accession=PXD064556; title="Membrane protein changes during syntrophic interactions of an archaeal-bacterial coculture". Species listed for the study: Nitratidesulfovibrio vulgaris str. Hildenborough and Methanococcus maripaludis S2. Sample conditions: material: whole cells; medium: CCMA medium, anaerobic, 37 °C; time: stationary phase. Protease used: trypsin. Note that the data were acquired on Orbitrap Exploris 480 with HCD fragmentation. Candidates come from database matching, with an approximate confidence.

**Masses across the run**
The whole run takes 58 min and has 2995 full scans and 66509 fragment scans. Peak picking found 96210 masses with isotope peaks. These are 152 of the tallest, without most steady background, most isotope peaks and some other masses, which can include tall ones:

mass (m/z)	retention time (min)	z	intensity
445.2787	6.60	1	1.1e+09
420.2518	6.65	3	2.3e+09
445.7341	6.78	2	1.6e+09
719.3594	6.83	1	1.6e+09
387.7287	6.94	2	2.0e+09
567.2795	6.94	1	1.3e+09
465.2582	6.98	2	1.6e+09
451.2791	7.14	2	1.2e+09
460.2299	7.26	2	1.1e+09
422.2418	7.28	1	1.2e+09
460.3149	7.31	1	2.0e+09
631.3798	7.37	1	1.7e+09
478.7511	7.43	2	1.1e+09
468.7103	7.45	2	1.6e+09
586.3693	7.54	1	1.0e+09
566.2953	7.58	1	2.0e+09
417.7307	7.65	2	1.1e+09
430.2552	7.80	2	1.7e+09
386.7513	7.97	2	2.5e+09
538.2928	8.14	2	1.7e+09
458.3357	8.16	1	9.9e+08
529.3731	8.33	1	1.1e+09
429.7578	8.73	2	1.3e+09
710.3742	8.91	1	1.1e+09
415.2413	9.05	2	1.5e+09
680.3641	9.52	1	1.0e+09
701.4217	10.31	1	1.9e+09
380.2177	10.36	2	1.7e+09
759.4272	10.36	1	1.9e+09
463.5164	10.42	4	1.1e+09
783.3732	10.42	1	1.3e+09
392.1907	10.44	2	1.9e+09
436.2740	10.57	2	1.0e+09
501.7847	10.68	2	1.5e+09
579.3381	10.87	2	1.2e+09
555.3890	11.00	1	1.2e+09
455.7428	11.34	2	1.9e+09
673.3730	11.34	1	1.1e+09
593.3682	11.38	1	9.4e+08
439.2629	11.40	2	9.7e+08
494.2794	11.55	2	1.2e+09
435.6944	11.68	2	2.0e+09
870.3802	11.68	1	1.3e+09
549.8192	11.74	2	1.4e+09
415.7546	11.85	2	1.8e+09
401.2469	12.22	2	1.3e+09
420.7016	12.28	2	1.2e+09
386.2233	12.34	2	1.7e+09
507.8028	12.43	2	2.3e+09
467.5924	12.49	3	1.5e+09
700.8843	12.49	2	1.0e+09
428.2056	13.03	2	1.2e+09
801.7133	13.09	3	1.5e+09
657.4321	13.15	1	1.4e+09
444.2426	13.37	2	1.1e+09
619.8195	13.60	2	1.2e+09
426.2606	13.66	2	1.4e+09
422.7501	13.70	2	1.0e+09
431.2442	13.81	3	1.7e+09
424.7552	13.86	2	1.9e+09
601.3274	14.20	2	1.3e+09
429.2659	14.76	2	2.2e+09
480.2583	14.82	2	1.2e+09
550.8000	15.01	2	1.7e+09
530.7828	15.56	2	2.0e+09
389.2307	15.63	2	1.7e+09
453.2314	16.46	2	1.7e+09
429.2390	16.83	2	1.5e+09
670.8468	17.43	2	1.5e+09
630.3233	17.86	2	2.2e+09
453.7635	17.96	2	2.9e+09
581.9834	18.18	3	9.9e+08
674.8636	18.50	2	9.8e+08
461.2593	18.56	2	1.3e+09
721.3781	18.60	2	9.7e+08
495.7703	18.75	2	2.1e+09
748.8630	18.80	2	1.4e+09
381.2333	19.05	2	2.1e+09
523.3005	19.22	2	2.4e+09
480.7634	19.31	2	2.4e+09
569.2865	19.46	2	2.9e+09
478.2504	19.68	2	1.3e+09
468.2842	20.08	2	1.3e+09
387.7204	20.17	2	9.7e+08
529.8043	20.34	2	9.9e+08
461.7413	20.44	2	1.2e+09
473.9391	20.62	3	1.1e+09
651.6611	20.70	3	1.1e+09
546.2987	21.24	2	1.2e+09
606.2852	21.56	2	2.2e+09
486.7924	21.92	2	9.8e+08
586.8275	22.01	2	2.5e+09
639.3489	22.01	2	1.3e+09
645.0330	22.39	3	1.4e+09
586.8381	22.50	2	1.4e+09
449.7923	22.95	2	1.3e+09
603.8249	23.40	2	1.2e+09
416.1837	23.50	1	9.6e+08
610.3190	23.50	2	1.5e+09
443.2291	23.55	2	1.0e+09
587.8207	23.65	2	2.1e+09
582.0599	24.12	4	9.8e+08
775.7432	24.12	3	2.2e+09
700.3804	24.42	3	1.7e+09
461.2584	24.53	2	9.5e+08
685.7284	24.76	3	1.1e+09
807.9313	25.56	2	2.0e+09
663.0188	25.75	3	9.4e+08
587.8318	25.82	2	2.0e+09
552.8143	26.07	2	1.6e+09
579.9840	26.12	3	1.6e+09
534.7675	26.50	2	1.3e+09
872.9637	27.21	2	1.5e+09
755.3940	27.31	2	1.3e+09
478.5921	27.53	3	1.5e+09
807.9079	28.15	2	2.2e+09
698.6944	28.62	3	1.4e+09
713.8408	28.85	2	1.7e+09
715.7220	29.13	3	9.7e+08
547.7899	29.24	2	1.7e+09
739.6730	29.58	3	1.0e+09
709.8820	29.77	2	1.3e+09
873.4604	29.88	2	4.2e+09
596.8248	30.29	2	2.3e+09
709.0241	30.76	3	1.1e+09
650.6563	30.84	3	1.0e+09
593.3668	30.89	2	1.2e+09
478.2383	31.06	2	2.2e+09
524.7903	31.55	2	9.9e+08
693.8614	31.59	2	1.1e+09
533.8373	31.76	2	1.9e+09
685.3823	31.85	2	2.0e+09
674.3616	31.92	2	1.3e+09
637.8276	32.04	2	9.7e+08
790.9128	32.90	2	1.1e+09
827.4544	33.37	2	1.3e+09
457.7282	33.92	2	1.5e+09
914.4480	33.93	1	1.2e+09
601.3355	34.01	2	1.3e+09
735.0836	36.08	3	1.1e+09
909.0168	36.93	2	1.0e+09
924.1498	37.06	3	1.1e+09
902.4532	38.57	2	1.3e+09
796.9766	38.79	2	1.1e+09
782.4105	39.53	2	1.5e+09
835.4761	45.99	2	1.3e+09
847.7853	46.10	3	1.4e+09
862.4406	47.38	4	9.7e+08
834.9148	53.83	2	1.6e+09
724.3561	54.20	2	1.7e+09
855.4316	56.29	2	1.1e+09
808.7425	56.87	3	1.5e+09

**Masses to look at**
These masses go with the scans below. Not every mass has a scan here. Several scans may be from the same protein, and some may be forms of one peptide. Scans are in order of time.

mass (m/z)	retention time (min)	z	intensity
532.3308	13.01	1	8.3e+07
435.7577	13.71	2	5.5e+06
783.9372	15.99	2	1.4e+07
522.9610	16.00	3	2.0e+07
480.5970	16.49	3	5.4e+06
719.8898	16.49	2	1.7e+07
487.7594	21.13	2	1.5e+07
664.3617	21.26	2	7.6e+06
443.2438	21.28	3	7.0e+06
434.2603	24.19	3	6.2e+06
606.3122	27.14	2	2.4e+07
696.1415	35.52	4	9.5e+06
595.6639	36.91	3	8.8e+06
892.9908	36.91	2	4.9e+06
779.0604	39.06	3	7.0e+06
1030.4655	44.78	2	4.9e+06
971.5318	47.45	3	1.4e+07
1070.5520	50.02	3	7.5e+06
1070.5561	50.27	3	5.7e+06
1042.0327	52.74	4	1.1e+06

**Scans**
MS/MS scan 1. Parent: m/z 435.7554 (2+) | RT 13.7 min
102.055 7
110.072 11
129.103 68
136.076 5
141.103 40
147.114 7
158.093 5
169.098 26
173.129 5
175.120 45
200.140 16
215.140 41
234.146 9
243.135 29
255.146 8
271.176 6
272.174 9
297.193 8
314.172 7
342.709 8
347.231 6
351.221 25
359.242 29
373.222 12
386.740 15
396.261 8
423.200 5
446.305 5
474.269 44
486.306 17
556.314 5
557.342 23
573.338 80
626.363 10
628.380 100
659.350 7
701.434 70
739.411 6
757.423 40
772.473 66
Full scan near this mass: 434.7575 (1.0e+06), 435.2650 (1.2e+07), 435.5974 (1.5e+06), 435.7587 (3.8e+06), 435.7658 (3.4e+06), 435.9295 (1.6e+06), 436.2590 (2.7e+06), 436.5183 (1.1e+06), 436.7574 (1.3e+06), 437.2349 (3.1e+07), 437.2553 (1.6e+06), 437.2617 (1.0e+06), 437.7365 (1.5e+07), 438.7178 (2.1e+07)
Labelled peaks: y1 at 175.12, y2 at 272.17, y3 at 373.22, y4 at 486.31, y5 at 557.34, y6 at 628.38, y7 at 757.42, b2 at 243.14, b3 at 314.17, y1-NH3 at 158.09, y2-NH3 at 255.15, y7-H2O at 739.41, a2 at 215.14, Imm-E at 102.06
Hits:
  IEAAITPR [90%]
From: Aminotransferase, DegT/DnrJ/EryC1/StrS family (DVU_3010, Q726U6, Nitratidesulfovibrio vulgaris)

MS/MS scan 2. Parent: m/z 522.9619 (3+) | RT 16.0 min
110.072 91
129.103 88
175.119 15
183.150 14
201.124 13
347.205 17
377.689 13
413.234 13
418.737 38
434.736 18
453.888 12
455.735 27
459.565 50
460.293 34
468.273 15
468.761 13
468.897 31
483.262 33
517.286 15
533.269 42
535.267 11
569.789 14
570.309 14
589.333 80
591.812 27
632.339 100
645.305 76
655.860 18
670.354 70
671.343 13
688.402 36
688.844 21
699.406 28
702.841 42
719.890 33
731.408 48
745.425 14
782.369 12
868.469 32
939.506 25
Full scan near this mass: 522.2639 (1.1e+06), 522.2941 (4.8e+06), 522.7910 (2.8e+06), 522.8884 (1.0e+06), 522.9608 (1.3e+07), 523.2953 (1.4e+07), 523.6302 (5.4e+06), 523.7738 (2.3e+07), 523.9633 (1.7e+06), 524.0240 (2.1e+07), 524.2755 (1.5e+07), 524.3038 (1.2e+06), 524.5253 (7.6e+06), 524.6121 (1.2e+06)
Labelled peaks: y1 at 175.12, y5 at 533.27, y6 at 632.34, y7 at 731.41, y8 at 868.47, y8++ at 434.74, y9 at 939.51, y11++ at 570.31, y13++ at 670.35, y14++ at 719.89, b7 at 699.41, b8++ at 418.74, b9++ at 468.27, prec-NH3+++ at 517.29, internal TV at 201.12, Imm-H at 110.07
Hits:
  KVAETVAHVVTEGAR [99%]
From: Aminotransferase, DegT/DnrJ/EryC1/StrS family (DVU_3010, Q726U6, Nitratidesulfovibrio vulgaris)
Probably co-isolated: MRELDHKLDEHVELATR, charge 4, m/z 523.77; its peaks: y3 at 347.21, y4 at 460.29, y5 at 589.33, b5 at 645.31, y6 at 688.40, b6 at 782.37

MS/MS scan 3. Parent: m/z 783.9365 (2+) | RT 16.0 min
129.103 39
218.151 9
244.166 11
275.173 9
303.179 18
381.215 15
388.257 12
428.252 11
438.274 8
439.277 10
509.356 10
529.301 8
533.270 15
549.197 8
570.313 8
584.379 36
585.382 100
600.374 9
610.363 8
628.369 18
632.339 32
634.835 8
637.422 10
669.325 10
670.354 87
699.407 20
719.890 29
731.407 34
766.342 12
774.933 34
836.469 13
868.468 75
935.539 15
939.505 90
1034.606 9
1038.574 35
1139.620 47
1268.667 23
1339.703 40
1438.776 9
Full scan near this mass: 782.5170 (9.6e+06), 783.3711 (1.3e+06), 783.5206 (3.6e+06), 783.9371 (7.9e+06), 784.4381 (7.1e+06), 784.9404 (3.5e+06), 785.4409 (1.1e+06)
Same neutral mass as scan 2, in a different charge state and at about the same time. Recurring here: scan 2's y5, y6, y7, y8, y9, y11++, y13++ and y14++.
Labelled peaks: y3 at 303.18, y5 at 533.27, y6 at 632.34, y7 at 731.41, y8 at 868.47, y9 at 939.51, y10 at 1038.57, y11 at 1139.62, y11++ at 570.31, y12 at 1268.67, y12++ at 634.84, y13 at 1339.70, y13++ at 670.35, y14 at 1438.78, y14++ at 719.89, b4 at 428.25, b5 at 529.30, b6 at 628.37, b7 at 699.41, b8 at 836.47, b9 at 935.54, b10 at 1034.61, b6-H2O at 610.36, a6 at 600.37, prec-H2O++ at 774.93
Hits:
  KVAETVAHVVTEGAR [99%]
From: Aminotransferase, DegT/DnrJ/EryC1/StrS family (DVU_3010, Q726U6, Nitratidesulfovibrio vulgaris)

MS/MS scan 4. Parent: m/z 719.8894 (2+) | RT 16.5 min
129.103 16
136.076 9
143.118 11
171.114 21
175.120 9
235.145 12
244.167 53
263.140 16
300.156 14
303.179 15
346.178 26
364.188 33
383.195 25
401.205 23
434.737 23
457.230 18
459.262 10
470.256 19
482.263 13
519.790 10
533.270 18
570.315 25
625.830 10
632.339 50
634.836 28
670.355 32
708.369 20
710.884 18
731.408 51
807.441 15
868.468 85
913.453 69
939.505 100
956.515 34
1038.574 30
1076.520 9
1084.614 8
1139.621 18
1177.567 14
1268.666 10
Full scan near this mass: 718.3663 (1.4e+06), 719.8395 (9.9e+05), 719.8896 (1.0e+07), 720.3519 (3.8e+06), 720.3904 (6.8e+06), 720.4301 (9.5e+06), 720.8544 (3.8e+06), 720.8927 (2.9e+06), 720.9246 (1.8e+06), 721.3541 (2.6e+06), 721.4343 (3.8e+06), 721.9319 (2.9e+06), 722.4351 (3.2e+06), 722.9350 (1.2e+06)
Against scan 3, this peptide measures about 128.09 Da lighter. Shared peaks include that scan's y8, y9, y10, y11, y11++, y12, y12++ and y13++. Shifted by that mass: that scan's b4 to 300.16 (b3 here), b5 to 401.21 (b4 here), b8 to 708.37 (b7 here), b9 to 807.44 (b8 here).
Labelled peaks: y1 at 175.12, y3 at 303.18, y5 at 533.27, y6 at 632.34, y7 at 731.41, y8 at 868.47, y8++ at 434.74, y9 at 939.51, y9++ at 470.26, y10 at 1038.57, y10++ at 519.79, y11 at 1139.62, y11++ at 570.32, y12 at 1268.67, y12++ at 634.84, y13++ at 670.36, b2 at 171.11, b3 at 300.16, b4 at 401.21, b7 at 708.37, b8 at 807.44, y12-H2O++ at 625.83, b4-H2O at 383.20, b5-H2O at 482.26, a2 at 143.12, prec-H2O++ at 710.88
Hits:
  VAETVAHVVTEGAR [99%]
From: Aminotransferase, DegT/DnrJ/EryC1/StrS family (DVU_3010, Q726U6, Nitratidesulfovibrio vulgaris)
Probably co-isolated: VYTYPVQDQNGR, charge 2, m/z 720.35; its peaks: b2 at 263.14, b3 at 364.19, y8 at 913.45, y9 at 1076.52, y10 at 1177.57

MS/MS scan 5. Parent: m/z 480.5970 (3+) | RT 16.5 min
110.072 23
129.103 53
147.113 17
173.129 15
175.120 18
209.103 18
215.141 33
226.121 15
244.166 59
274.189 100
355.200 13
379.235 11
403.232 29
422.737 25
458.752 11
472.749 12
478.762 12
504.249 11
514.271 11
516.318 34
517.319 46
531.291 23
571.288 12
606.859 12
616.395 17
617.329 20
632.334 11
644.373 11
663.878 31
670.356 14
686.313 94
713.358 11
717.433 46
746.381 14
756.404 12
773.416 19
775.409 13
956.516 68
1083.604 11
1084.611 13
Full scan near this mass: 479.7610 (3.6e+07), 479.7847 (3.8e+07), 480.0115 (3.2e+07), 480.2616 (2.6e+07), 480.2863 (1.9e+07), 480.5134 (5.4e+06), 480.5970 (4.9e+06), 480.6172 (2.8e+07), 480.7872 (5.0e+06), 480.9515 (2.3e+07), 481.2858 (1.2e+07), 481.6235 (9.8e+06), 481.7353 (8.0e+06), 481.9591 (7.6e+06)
Labelled peaks: y1 at 175.12, y6 at 632.33, y13++ at 670.36, Imm-H at 110.07
Hits:
  VAETVAHVVTEGAR at M+1 [45%]
From: Aminotransferase, DegT/DnrJ/EryC1/StrS family (DVU_3010, Q726U6, Nitratidesulfovibrio vulgaris), if the peptide is right

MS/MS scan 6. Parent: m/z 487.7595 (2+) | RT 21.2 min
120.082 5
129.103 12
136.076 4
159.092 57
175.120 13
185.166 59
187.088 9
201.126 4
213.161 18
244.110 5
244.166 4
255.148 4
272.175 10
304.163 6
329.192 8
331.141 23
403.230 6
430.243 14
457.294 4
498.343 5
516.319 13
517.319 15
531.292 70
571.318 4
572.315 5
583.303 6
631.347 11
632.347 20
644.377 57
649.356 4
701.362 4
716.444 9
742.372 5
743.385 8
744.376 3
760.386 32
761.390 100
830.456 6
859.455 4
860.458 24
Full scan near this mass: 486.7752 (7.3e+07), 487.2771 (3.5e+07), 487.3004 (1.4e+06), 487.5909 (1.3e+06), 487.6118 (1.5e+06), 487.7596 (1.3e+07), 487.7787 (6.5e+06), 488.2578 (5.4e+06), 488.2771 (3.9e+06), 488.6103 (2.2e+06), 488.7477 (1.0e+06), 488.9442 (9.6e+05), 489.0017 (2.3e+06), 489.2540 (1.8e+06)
Labelled peaks: y1 at 175.12, y2 at 272.18, y3 at 329.19, y4 at 430.24, y5 at 531.29, y6 at 644.38, y7 at 830.46, b3 at 331.14, y2-NH3 at 255.15, Imm-W at 159.09
Hits:
  SGWITTGPR [99%]
From: Aminotransferase, DegT/DnrJ/EryC1/StrS family (DVU_3010, Q726U6, Nitratidesulfovibrio vulgaris)

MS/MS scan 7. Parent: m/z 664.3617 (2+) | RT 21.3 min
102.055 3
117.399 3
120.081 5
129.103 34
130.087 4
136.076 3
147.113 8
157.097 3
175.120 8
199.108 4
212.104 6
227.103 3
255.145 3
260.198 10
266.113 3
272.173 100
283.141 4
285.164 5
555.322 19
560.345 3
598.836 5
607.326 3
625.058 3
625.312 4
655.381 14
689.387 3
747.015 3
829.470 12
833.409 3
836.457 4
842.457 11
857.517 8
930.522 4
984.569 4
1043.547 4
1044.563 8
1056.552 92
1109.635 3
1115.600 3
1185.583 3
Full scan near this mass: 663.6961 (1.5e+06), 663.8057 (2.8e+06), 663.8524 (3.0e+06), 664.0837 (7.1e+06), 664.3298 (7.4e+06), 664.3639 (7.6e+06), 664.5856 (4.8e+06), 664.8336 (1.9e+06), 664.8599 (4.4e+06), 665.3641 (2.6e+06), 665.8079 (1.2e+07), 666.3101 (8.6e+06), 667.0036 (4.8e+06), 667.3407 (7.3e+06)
Labelled peaks: y1 at 175.12, y2 at 272.17, y9 at 1043.55, b8 at 842.46, b10 at 1056.55, y2-NH3 at 255.15, Imm-F at 120.08
Hits:
  GARPVFVDVDPR [90%]
From: Aminotransferase, DegT/DnrJ/EryC1/StrS family (DVU_3010, Q726U6, Nitratidesulfovibrio vulgaris)
Probably co-isolated: GVPEGKENEASKIEGYEFEGKDLK, charge 4, m/z 664.08; its peaks: y1 at 147.11, b2 at 157.10, y2 at 260.20, y5 at 560.35, y6 at 689.39, y7 at 836.46, y10 at 1185.58

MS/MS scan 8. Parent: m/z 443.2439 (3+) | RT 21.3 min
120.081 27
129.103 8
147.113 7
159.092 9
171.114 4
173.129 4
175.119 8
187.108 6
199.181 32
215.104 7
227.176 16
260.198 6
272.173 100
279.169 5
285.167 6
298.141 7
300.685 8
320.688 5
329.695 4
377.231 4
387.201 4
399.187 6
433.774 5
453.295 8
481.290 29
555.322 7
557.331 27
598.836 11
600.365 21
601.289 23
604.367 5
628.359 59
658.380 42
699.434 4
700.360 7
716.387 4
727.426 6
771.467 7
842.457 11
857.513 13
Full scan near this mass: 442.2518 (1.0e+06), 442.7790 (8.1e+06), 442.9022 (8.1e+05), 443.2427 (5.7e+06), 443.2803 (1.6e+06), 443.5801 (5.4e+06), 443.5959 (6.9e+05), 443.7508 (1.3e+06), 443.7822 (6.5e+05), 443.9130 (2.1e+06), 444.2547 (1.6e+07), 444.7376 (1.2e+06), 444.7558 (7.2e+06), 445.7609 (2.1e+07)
The same neutral mass as scan 7, in a different charge state and at about the same time. The peaks in common include that scan's b8, y1 and y2.
Labelled peaks: y1 at 175.12, y2 at 272.17, y3 at 387.20, y5 at 601.29, y6 at 700.36, b3 at 285.17, b5 at 481.29, b6 at 628.36, b7 at 727.43, b8 at 842.46, a5 at 453.30, a6 at 600.37, a7 at 699.43, internal VD-CO at 187.11, internal VD at 215.10, Imm-F at 120.08
Hits:
  GARPVFVDVDPR [99%]
From: Aminotransferase, DegT/DnrJ/EryC1/StrS family (DVU_3010, Q726U6, Nitratidesulfovibrio vulgaris)

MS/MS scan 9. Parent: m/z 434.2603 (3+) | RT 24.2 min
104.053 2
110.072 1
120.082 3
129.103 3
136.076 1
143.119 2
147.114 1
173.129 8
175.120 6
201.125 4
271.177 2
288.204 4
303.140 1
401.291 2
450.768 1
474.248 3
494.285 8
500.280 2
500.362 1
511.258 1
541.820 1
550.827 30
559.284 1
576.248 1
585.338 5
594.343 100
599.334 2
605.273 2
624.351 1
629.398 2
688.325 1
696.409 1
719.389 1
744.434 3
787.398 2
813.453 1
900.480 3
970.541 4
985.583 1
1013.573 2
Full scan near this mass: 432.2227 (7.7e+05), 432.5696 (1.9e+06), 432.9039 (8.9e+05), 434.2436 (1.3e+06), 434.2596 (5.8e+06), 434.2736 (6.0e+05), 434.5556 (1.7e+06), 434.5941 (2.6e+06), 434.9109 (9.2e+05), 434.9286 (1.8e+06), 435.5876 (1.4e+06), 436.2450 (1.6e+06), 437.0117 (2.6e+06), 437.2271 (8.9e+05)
Labelled peaks: y1 at 175.12, y2 at 288.20, y3 at 401.29, y4 at 500.36, y5 at 629.40, y6 at 744.43, y7++ at 450.77, y8++ at 494.29, y9++ at 550.83, y10++ at 594.34, b2 at 201.13, b8 at 900.48, b9 at 1013.57, y2-NH3 at 271.18, y8-NH3 at 970.54, y9-H2O++ at 541.82, y10-H2O++ at 585.34, a2 at 173.13
Hits:
  ISLSRDEVILR [99%]
From: Aminotransferase, DegT/DnrJ/EryC1/StrS family (DVU_3010, Q726U6, Nitratidesulfovibrio vulgaris)

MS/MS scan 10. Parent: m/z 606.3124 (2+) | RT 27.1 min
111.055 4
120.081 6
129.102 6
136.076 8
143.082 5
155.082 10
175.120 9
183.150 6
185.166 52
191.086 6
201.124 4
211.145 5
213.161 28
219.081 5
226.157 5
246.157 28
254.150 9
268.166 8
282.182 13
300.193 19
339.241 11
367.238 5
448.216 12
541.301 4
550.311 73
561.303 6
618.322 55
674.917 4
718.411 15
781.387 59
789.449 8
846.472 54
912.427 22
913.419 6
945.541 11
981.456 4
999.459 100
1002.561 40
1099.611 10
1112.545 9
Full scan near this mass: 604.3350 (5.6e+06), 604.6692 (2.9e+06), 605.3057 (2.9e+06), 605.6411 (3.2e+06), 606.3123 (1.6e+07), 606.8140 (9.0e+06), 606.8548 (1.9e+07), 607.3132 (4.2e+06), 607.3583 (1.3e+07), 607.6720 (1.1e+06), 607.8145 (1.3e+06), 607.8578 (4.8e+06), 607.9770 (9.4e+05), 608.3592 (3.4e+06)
Labelled peaks: y1 at 175.12, y2 at 246.16, y4 at 448.22, y5 at 561.30, y6 at 618.32, y7 at 781.39, y8 at 912.43, y9 at 999.46, y10 at 1112.55, b2 at 213.16, b3 at 300.19, y9-H2O at 981.46, b3-H2O at 282.18, a2 at 185.17, internal SM-CO at 191.09, internal LS at 201.12, internal SM at 219.08, Imm-Y at 136.08
Hits:
  VLSMYGISDAR [99%]
From: Aminotransferase, DegT/DnrJ/EryC1/StrS family (DVU_3010, Q726U6, Nitratidesulfovibrio vulgaris)
Probably co-isolated: LPGVGALTVTER, charge 2, m/z 606.86; its peaks: b2 at 211.15, b3 at 268.17, b4 at 367.24, y6 at 718.41, y7 at 789.45, y8 at 846.47, y9 at 945.54, y10 at 1002.56, y11 at 1099.61

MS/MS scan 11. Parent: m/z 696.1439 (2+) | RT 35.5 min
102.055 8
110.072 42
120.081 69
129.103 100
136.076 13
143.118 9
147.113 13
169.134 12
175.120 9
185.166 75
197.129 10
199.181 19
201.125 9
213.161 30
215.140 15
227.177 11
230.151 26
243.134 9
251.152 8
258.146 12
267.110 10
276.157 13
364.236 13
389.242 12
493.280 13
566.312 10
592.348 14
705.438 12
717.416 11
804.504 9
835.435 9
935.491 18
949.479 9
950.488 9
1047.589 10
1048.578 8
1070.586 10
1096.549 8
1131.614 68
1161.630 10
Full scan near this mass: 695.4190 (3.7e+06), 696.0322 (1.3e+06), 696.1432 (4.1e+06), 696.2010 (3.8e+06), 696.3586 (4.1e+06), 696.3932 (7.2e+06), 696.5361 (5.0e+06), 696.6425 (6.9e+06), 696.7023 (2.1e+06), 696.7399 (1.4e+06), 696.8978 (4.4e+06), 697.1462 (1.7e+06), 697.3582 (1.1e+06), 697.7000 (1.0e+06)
Labelled peaks: nothing assigned
Hits: not identified
A peptide near this m/z would explain some peaks: LVLLHEVGADNFITKPVSMNTLIEK, charge 4, m/z 696.14; its peaks: y1 at 147.11, b2 at 213.16, y2 at 276.16, y3 at 389.24, y6 at 717.42, y8 at 935.49, b10 at 1047.59, y10 at 1131.61, b11 at 1161.63

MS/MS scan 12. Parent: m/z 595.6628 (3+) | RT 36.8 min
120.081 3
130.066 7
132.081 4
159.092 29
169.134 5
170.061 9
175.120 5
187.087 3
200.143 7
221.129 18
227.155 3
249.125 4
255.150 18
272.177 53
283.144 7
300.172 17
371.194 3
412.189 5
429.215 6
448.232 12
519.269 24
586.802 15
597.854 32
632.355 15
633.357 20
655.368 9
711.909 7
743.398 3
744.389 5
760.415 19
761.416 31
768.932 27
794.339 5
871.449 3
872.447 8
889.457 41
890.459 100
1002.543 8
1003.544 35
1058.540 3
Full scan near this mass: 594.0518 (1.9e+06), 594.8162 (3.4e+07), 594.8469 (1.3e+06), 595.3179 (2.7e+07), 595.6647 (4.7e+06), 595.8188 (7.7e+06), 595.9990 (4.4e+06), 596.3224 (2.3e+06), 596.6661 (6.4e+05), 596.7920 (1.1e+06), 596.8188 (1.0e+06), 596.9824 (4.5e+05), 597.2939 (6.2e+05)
Labelled peaks: y1 at 175.12, y11++ at 597.85, y12++ at 655.37, y13++ at 711.91, y14++ at 768.93, b2 at 249.13, y2-NH3 at 255.15, y14-NH3++ at 760.42, a2 at 221.13, Imm-F at 120.08
Hits:
  TFNIDPARIEAAITPR [90%]
From: Aminotransferase, DegT/DnrJ/EryC1/StrS family (DVU_3010, Q726U6, Nitratidesulfovibrio vulgaris)
Probably co-isolated: WLEQLASWR, charge 2, m/z 594.82; its peaks: b2 at 300.17, b3 at 429.22, y3 at 448.23, y4 at 519.27, y5 at 632.36, y7 at 889.46, y8 at 1002.54

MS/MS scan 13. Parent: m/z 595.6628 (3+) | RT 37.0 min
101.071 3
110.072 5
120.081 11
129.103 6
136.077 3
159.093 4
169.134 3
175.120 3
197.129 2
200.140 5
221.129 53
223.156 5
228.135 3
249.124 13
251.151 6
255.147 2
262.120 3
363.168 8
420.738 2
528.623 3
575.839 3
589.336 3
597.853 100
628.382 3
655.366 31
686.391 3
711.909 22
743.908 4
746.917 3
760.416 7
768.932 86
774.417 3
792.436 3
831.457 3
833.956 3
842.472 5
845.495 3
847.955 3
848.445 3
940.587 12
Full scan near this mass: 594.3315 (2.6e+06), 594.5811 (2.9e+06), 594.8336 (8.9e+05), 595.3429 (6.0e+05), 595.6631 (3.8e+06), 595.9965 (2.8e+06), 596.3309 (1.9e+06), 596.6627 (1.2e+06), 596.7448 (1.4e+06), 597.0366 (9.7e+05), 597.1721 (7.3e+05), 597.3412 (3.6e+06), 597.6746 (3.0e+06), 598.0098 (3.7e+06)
The same precursor as scan 12 and at about the same time. Shared peaks include scan 12's b2, y1, y11++, y12++, y13++ and y14++.
Labelled peaks: y1 at 175.12, y6 at 628.38, y11++ at 597.85, y12++ at 655.37, y13++ at 711.91, y14++ at 768.93, y15++ at 842.47, b2 at 249.12, b3 at 363.17, y2-NH3 at 255.15, y11-NH3++ at 589.34, y14-NH3++ at 760.42, y15-NH3++ at 833.96, a2 at 221.13, internal NI-CO at 200.14, internal NI at 228.14, internal FN at 262.12, Imm-F at 120.08
Hits:
  TFNIDPARIEAAITPR [90%]
From: Aminotransferase, DegT/DnrJ/EryC1/StrS family (DVU_3010, Q726U6, Nitratidesulfovibrio vulgaris)

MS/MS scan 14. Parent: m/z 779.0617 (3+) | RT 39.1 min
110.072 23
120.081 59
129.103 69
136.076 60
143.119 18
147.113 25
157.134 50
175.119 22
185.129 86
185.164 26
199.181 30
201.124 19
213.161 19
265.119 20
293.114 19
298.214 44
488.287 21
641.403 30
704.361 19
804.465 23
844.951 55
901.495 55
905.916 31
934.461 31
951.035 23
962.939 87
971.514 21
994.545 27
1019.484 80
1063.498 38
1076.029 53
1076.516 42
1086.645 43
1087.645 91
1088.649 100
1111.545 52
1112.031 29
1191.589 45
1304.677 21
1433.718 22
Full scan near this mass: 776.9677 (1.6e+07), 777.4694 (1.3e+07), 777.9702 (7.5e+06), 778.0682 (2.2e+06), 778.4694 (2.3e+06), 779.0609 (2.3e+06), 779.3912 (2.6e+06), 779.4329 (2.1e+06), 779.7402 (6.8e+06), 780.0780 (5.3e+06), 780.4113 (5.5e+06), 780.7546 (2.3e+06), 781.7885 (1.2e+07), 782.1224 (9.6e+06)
Labelled peaks: nothing assigned
Hits: none found

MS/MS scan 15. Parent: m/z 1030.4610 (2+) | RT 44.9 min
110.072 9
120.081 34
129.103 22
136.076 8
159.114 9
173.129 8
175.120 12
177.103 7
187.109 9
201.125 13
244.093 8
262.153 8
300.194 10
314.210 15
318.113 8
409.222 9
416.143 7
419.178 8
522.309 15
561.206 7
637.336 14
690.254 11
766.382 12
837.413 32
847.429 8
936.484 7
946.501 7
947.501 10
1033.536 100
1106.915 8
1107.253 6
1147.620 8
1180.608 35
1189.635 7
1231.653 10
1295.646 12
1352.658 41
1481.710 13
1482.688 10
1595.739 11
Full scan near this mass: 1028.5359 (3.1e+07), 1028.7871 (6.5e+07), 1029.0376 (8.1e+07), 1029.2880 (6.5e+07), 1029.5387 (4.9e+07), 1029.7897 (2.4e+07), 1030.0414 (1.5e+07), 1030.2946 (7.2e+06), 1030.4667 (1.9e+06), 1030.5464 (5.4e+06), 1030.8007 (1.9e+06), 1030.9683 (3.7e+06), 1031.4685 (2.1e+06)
Labelled peaks: y1 at 175.12, y2 at 262.15, y3 at 409.22, y4 at 522.31, y5 at 637.34, y6 at 766.38, y7 at 837.41, y8 at 936.48, y9 at 1033.54, y10 at 1180.61, y11 at 1295.65, y12 at 1352.66, y13 at 1481.71, y14 at 1595.74, b3 at 318.11, b5-H2O at 561.21, b6-H2O at 690.25, internal NE at 244.09, internal NEGD at 416.14, Imm-F at 120.08
Hits:
  EMGFNEGDFPVAEDLFSR [99%]
From: Aminotransferase, DegT/DnrJ/EryC1/StrS family (DVU_3010, Q726U6, Nitratidesulfovibrio vulgaris)

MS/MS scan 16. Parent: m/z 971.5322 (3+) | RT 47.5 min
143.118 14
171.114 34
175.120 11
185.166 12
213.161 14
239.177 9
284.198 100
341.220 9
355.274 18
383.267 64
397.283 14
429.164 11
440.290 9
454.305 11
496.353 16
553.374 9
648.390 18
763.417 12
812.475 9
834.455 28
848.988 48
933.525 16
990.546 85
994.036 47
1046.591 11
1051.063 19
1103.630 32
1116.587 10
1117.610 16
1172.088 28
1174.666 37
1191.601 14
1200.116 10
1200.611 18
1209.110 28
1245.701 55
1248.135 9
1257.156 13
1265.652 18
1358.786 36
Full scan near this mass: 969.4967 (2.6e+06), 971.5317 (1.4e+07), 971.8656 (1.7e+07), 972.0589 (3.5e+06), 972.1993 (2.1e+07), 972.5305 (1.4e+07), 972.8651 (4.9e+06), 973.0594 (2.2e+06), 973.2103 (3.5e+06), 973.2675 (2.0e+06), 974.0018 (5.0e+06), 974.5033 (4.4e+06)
Labelled peaks: y1 at 175.12, y5 at 648.39, y6 at 763.42, y7 at 834.46, y8 at 933.53, y9 at 990.55, y10 at 1103.63, y11 at 1174.67, y12 at 1245.70, y13 at 1358.79, y19++ at 994.04, y20++ at 1051.06, y21++ at 1116.59, y23++ at 1209.11, y24++ at 1265.65, b2 at 171.11, b3 at 284.20, b4 at 383.27, b5 at 496.35, b6 at 553.37, b8 at 812.48, y22-NH3++ at 1172.09, y23-H2O++ at 1200.12, y23-NH3++ at 1200.61, y24-NH3++ at 1257.16, a2 at 143.12, a4 at 355.27, internal VL-CO at 185.17, internal VL at 213.16, internal AIGV at 341.22, internal PDTD at 429.16
Hits:
  AVLVLGQMNPDTDSIIAAIGVADLMTKR [75%]

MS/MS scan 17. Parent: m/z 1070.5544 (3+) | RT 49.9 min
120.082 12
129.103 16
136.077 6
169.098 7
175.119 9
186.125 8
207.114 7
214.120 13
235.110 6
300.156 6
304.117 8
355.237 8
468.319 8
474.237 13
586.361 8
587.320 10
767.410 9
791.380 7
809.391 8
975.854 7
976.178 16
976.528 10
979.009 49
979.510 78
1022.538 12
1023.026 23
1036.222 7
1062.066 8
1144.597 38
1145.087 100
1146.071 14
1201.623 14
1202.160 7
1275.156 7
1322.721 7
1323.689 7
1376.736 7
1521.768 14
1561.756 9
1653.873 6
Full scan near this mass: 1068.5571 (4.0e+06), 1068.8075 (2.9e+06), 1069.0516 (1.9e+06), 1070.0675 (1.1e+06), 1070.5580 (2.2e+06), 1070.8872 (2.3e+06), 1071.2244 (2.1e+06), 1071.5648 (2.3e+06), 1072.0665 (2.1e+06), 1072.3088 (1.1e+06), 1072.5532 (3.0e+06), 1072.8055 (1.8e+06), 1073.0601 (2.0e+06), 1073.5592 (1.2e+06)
Labelled peaks: y1 at 175.12, y13 at 1521.77, y17++ at 979.01, y18++ at 1022.54, y20++ at 1144.60, b2 at 235.11, b8 at 809.39, b8-H2O at 791.38, a2 at 207.11, internal PASAF at 474.24, internal PASAFI at 587.32, Imm-F at 120.08, y17++ isotope at 979.51
Hits:
  SFTPASAFIPFSPPQIGPEEEHELLEALR [90%]
From: Aminotransferase, DegT/DnrJ/EryC1/StrS family (DVU_3010, Q726U6, Nitratidesulfovibrio vulgaris)

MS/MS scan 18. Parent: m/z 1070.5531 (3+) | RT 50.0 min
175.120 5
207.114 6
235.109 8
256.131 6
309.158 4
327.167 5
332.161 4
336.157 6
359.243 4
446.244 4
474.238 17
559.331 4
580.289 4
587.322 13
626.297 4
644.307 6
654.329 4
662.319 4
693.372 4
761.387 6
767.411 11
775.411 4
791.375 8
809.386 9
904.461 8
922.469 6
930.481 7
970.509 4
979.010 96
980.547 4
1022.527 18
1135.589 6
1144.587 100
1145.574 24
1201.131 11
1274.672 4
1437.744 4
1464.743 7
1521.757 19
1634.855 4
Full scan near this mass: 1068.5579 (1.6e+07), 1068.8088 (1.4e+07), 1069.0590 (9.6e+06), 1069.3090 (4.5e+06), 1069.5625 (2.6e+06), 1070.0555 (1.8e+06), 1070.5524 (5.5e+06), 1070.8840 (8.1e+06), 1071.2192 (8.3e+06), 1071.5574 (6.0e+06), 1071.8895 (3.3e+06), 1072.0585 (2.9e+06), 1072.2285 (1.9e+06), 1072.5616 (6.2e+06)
Same precursor as scan 17 and at about the same time. Shared peaks include scan 17's b2, b8, y1, y13, y17++, y18++ and y20++.
Labelled peaks: y1 at 175.12, y3 at 359.24, y12 at 1464.74, y13 at 1521.76, y13++ at 761.39, y14 at 1634.86, y16++ at 930.48, y17++ at 979.01, y18++ at 1022.53, y20++ at 1144.59, y21++ at 1201.13, y22++ at 1274.67, y26++ at 1437.74, b2 at 235.11, b3 at 336.16, b7 at 662.32, b8 at 809.39, b9 at 922.47, y20-H2O++ at 1135.59, b7-H2O at 644.31, b8-H2O at 791.38, b9-H2O at 904.46, a2 at 207.11, internal PAS at 256.13, internal PASA at 327.17, internal PFS at 332.16, internal PASAF at 474.24, internal PASAFI at 587.32, internal PFSPPQ at 654.33
Hits:
  SFTPASAFIPFSPPQIGPEEEHELLEALR [99%]
From: Aminotransferase, DegT/DnrJ/EryC1/StrS family (DVU_3010, Q726U6, Nitratidesulfovibrio vulgaris)

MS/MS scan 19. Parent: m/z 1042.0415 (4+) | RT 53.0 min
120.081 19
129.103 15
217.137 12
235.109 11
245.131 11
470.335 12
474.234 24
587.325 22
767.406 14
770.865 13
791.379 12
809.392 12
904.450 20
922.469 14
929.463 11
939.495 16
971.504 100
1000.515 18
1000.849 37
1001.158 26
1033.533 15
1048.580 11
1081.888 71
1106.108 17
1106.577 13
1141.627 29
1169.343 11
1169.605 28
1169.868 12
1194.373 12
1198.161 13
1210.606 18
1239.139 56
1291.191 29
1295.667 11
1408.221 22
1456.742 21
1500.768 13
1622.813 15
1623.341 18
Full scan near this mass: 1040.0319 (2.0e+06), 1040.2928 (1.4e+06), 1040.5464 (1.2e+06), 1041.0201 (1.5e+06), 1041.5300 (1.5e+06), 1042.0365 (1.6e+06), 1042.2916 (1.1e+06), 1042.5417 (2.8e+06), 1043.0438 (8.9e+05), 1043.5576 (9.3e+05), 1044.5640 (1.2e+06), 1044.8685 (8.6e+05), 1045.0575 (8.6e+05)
Against scan 17, the neutral mass is about 955.50 Da heavier. Recurring here: that scan's b2 and b8. Moved by the same mass, divided by the ion's charge: that scan's y17++ to 1456.74 (y26++ here).
Labelled peaks: y21++ at 1210.61, y22++ at 1239.14, y23++ at 1295.67, y25++ at 1408.22, y26++ at 1456.74, y26+++ at 971.50, y27+++ at 1000.52, y29+++ at 1081.89, b2 at 235.11, b8 at 809.39, b9 at 922.47, b8-H2O at 791.38, b9-H2O at 904.45, internal PF at 245.13, internal PASAF at 474.23, Imm-F at 120.08, y27+++ isotope at 1000.85
Hits:
  SFTPASAFIPFSPPQIGPEEEHELLEALRSGWITTGPR [60%]
From: Aminotransferase, DegT/DnrJ/EryC1/StrS family (DVU_3010, Q726U6, Nitratidesulfovibrio vulgaris), if the peptide is right

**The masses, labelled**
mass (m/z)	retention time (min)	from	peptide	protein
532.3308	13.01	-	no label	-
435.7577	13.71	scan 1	IEAAITPR	Aminotransferase, DegT/DnrJ/EryC1/StrS family (Q726U6)
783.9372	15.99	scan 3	KVAETVAHVVTEGAR	Aminotransferase, DegT/DnrJ/EryC1/StrS family (Q726U6)
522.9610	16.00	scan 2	KVAETVAHVVTEGAR	Aminotransferase, DegT/DnrJ/EryC1/StrS family (Q726U6)
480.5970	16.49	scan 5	VAETVAHVVTEGAR at M+1 (only a guess)	Aminotransferase, DegT/DnrJ/EryC1/StrS family (Q726U6), if the peptide is right
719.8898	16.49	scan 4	VAETVAHVVTEGAR	Aminotransferase, DegT/DnrJ/EryC1/StrS family (Q726U6)
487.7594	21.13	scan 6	SGWITTGPR	Aminotransferase, DegT/DnrJ/EryC1/StrS family (Q726U6)
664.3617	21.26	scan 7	GARPVFVDVDPR	Aminotransferase, DegT/DnrJ/EryC1/StrS family (Q726U6)
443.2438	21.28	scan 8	GARPVFVDVDPR	Aminotransferase, DegT/DnrJ/EryC1/StrS family (Q726U6)
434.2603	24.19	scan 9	ISLSRDEVILR	Aminotransferase, DegT/DnrJ/EryC1/StrS family (Q726U6)
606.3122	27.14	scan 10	VLSMYGISDAR	Aminotransferase, DegT/DnrJ/EryC1/StrS family (Q726U6)
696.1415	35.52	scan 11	no label	-
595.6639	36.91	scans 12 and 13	TFNIDPARIEAAITPR	Aminotransferase, DegT/DnrJ/EryC1/StrS family (Q726U6)
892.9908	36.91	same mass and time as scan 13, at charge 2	TFNIDPARIEAAITPR	Aminotransferase, DegT/DnrJ/EryC1/StrS family (Q726U6)
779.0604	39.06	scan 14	no label	-
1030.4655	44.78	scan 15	EMGFNEGDFPVAEDLFSR	Aminotransferase, DegT/DnrJ/EryC1/StrS family (Q726U6)
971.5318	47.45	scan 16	AVLVLGQMNPDTDSIIAAIGVADLMTKR (uncertain)	-
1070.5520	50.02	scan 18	SFTPASAFIPFSPPQIGPEEEHELLEALR	Aminotransferase, DegT/DnrJ/EryC1/StrS family (Q726U6)
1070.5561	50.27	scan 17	SFTPASAFIPFSPPQIGPEEEHELLEALR	Aminotransferase, DegT/DnrJ/EryC1/StrS family (Q726U6)
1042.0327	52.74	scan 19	SFTPASAFIPFSPPQIGPEEEHELLEALRSGWITTGPR (uncertain)	Aminotransferase, DegT/DnrJ/EryC1/StrS family (Q726U6), if the peptide is right

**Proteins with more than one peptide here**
- Scans 1, 2, 3, 4, 6, 7, 8, 9, 10, 12, 13, 15, 17 and 18: 10 peptides of Aminotransferase, DegT/DnrJ/EryC1/StrS family (DVU_3010, Q726U6, Nitratidesulfovibrio vulgaris). These scans cover residues 2-39, 99-126, 211-221, 310-320, 344-361 and 378-392 of its 392 residues. Scans 5 and 19 may belong here too.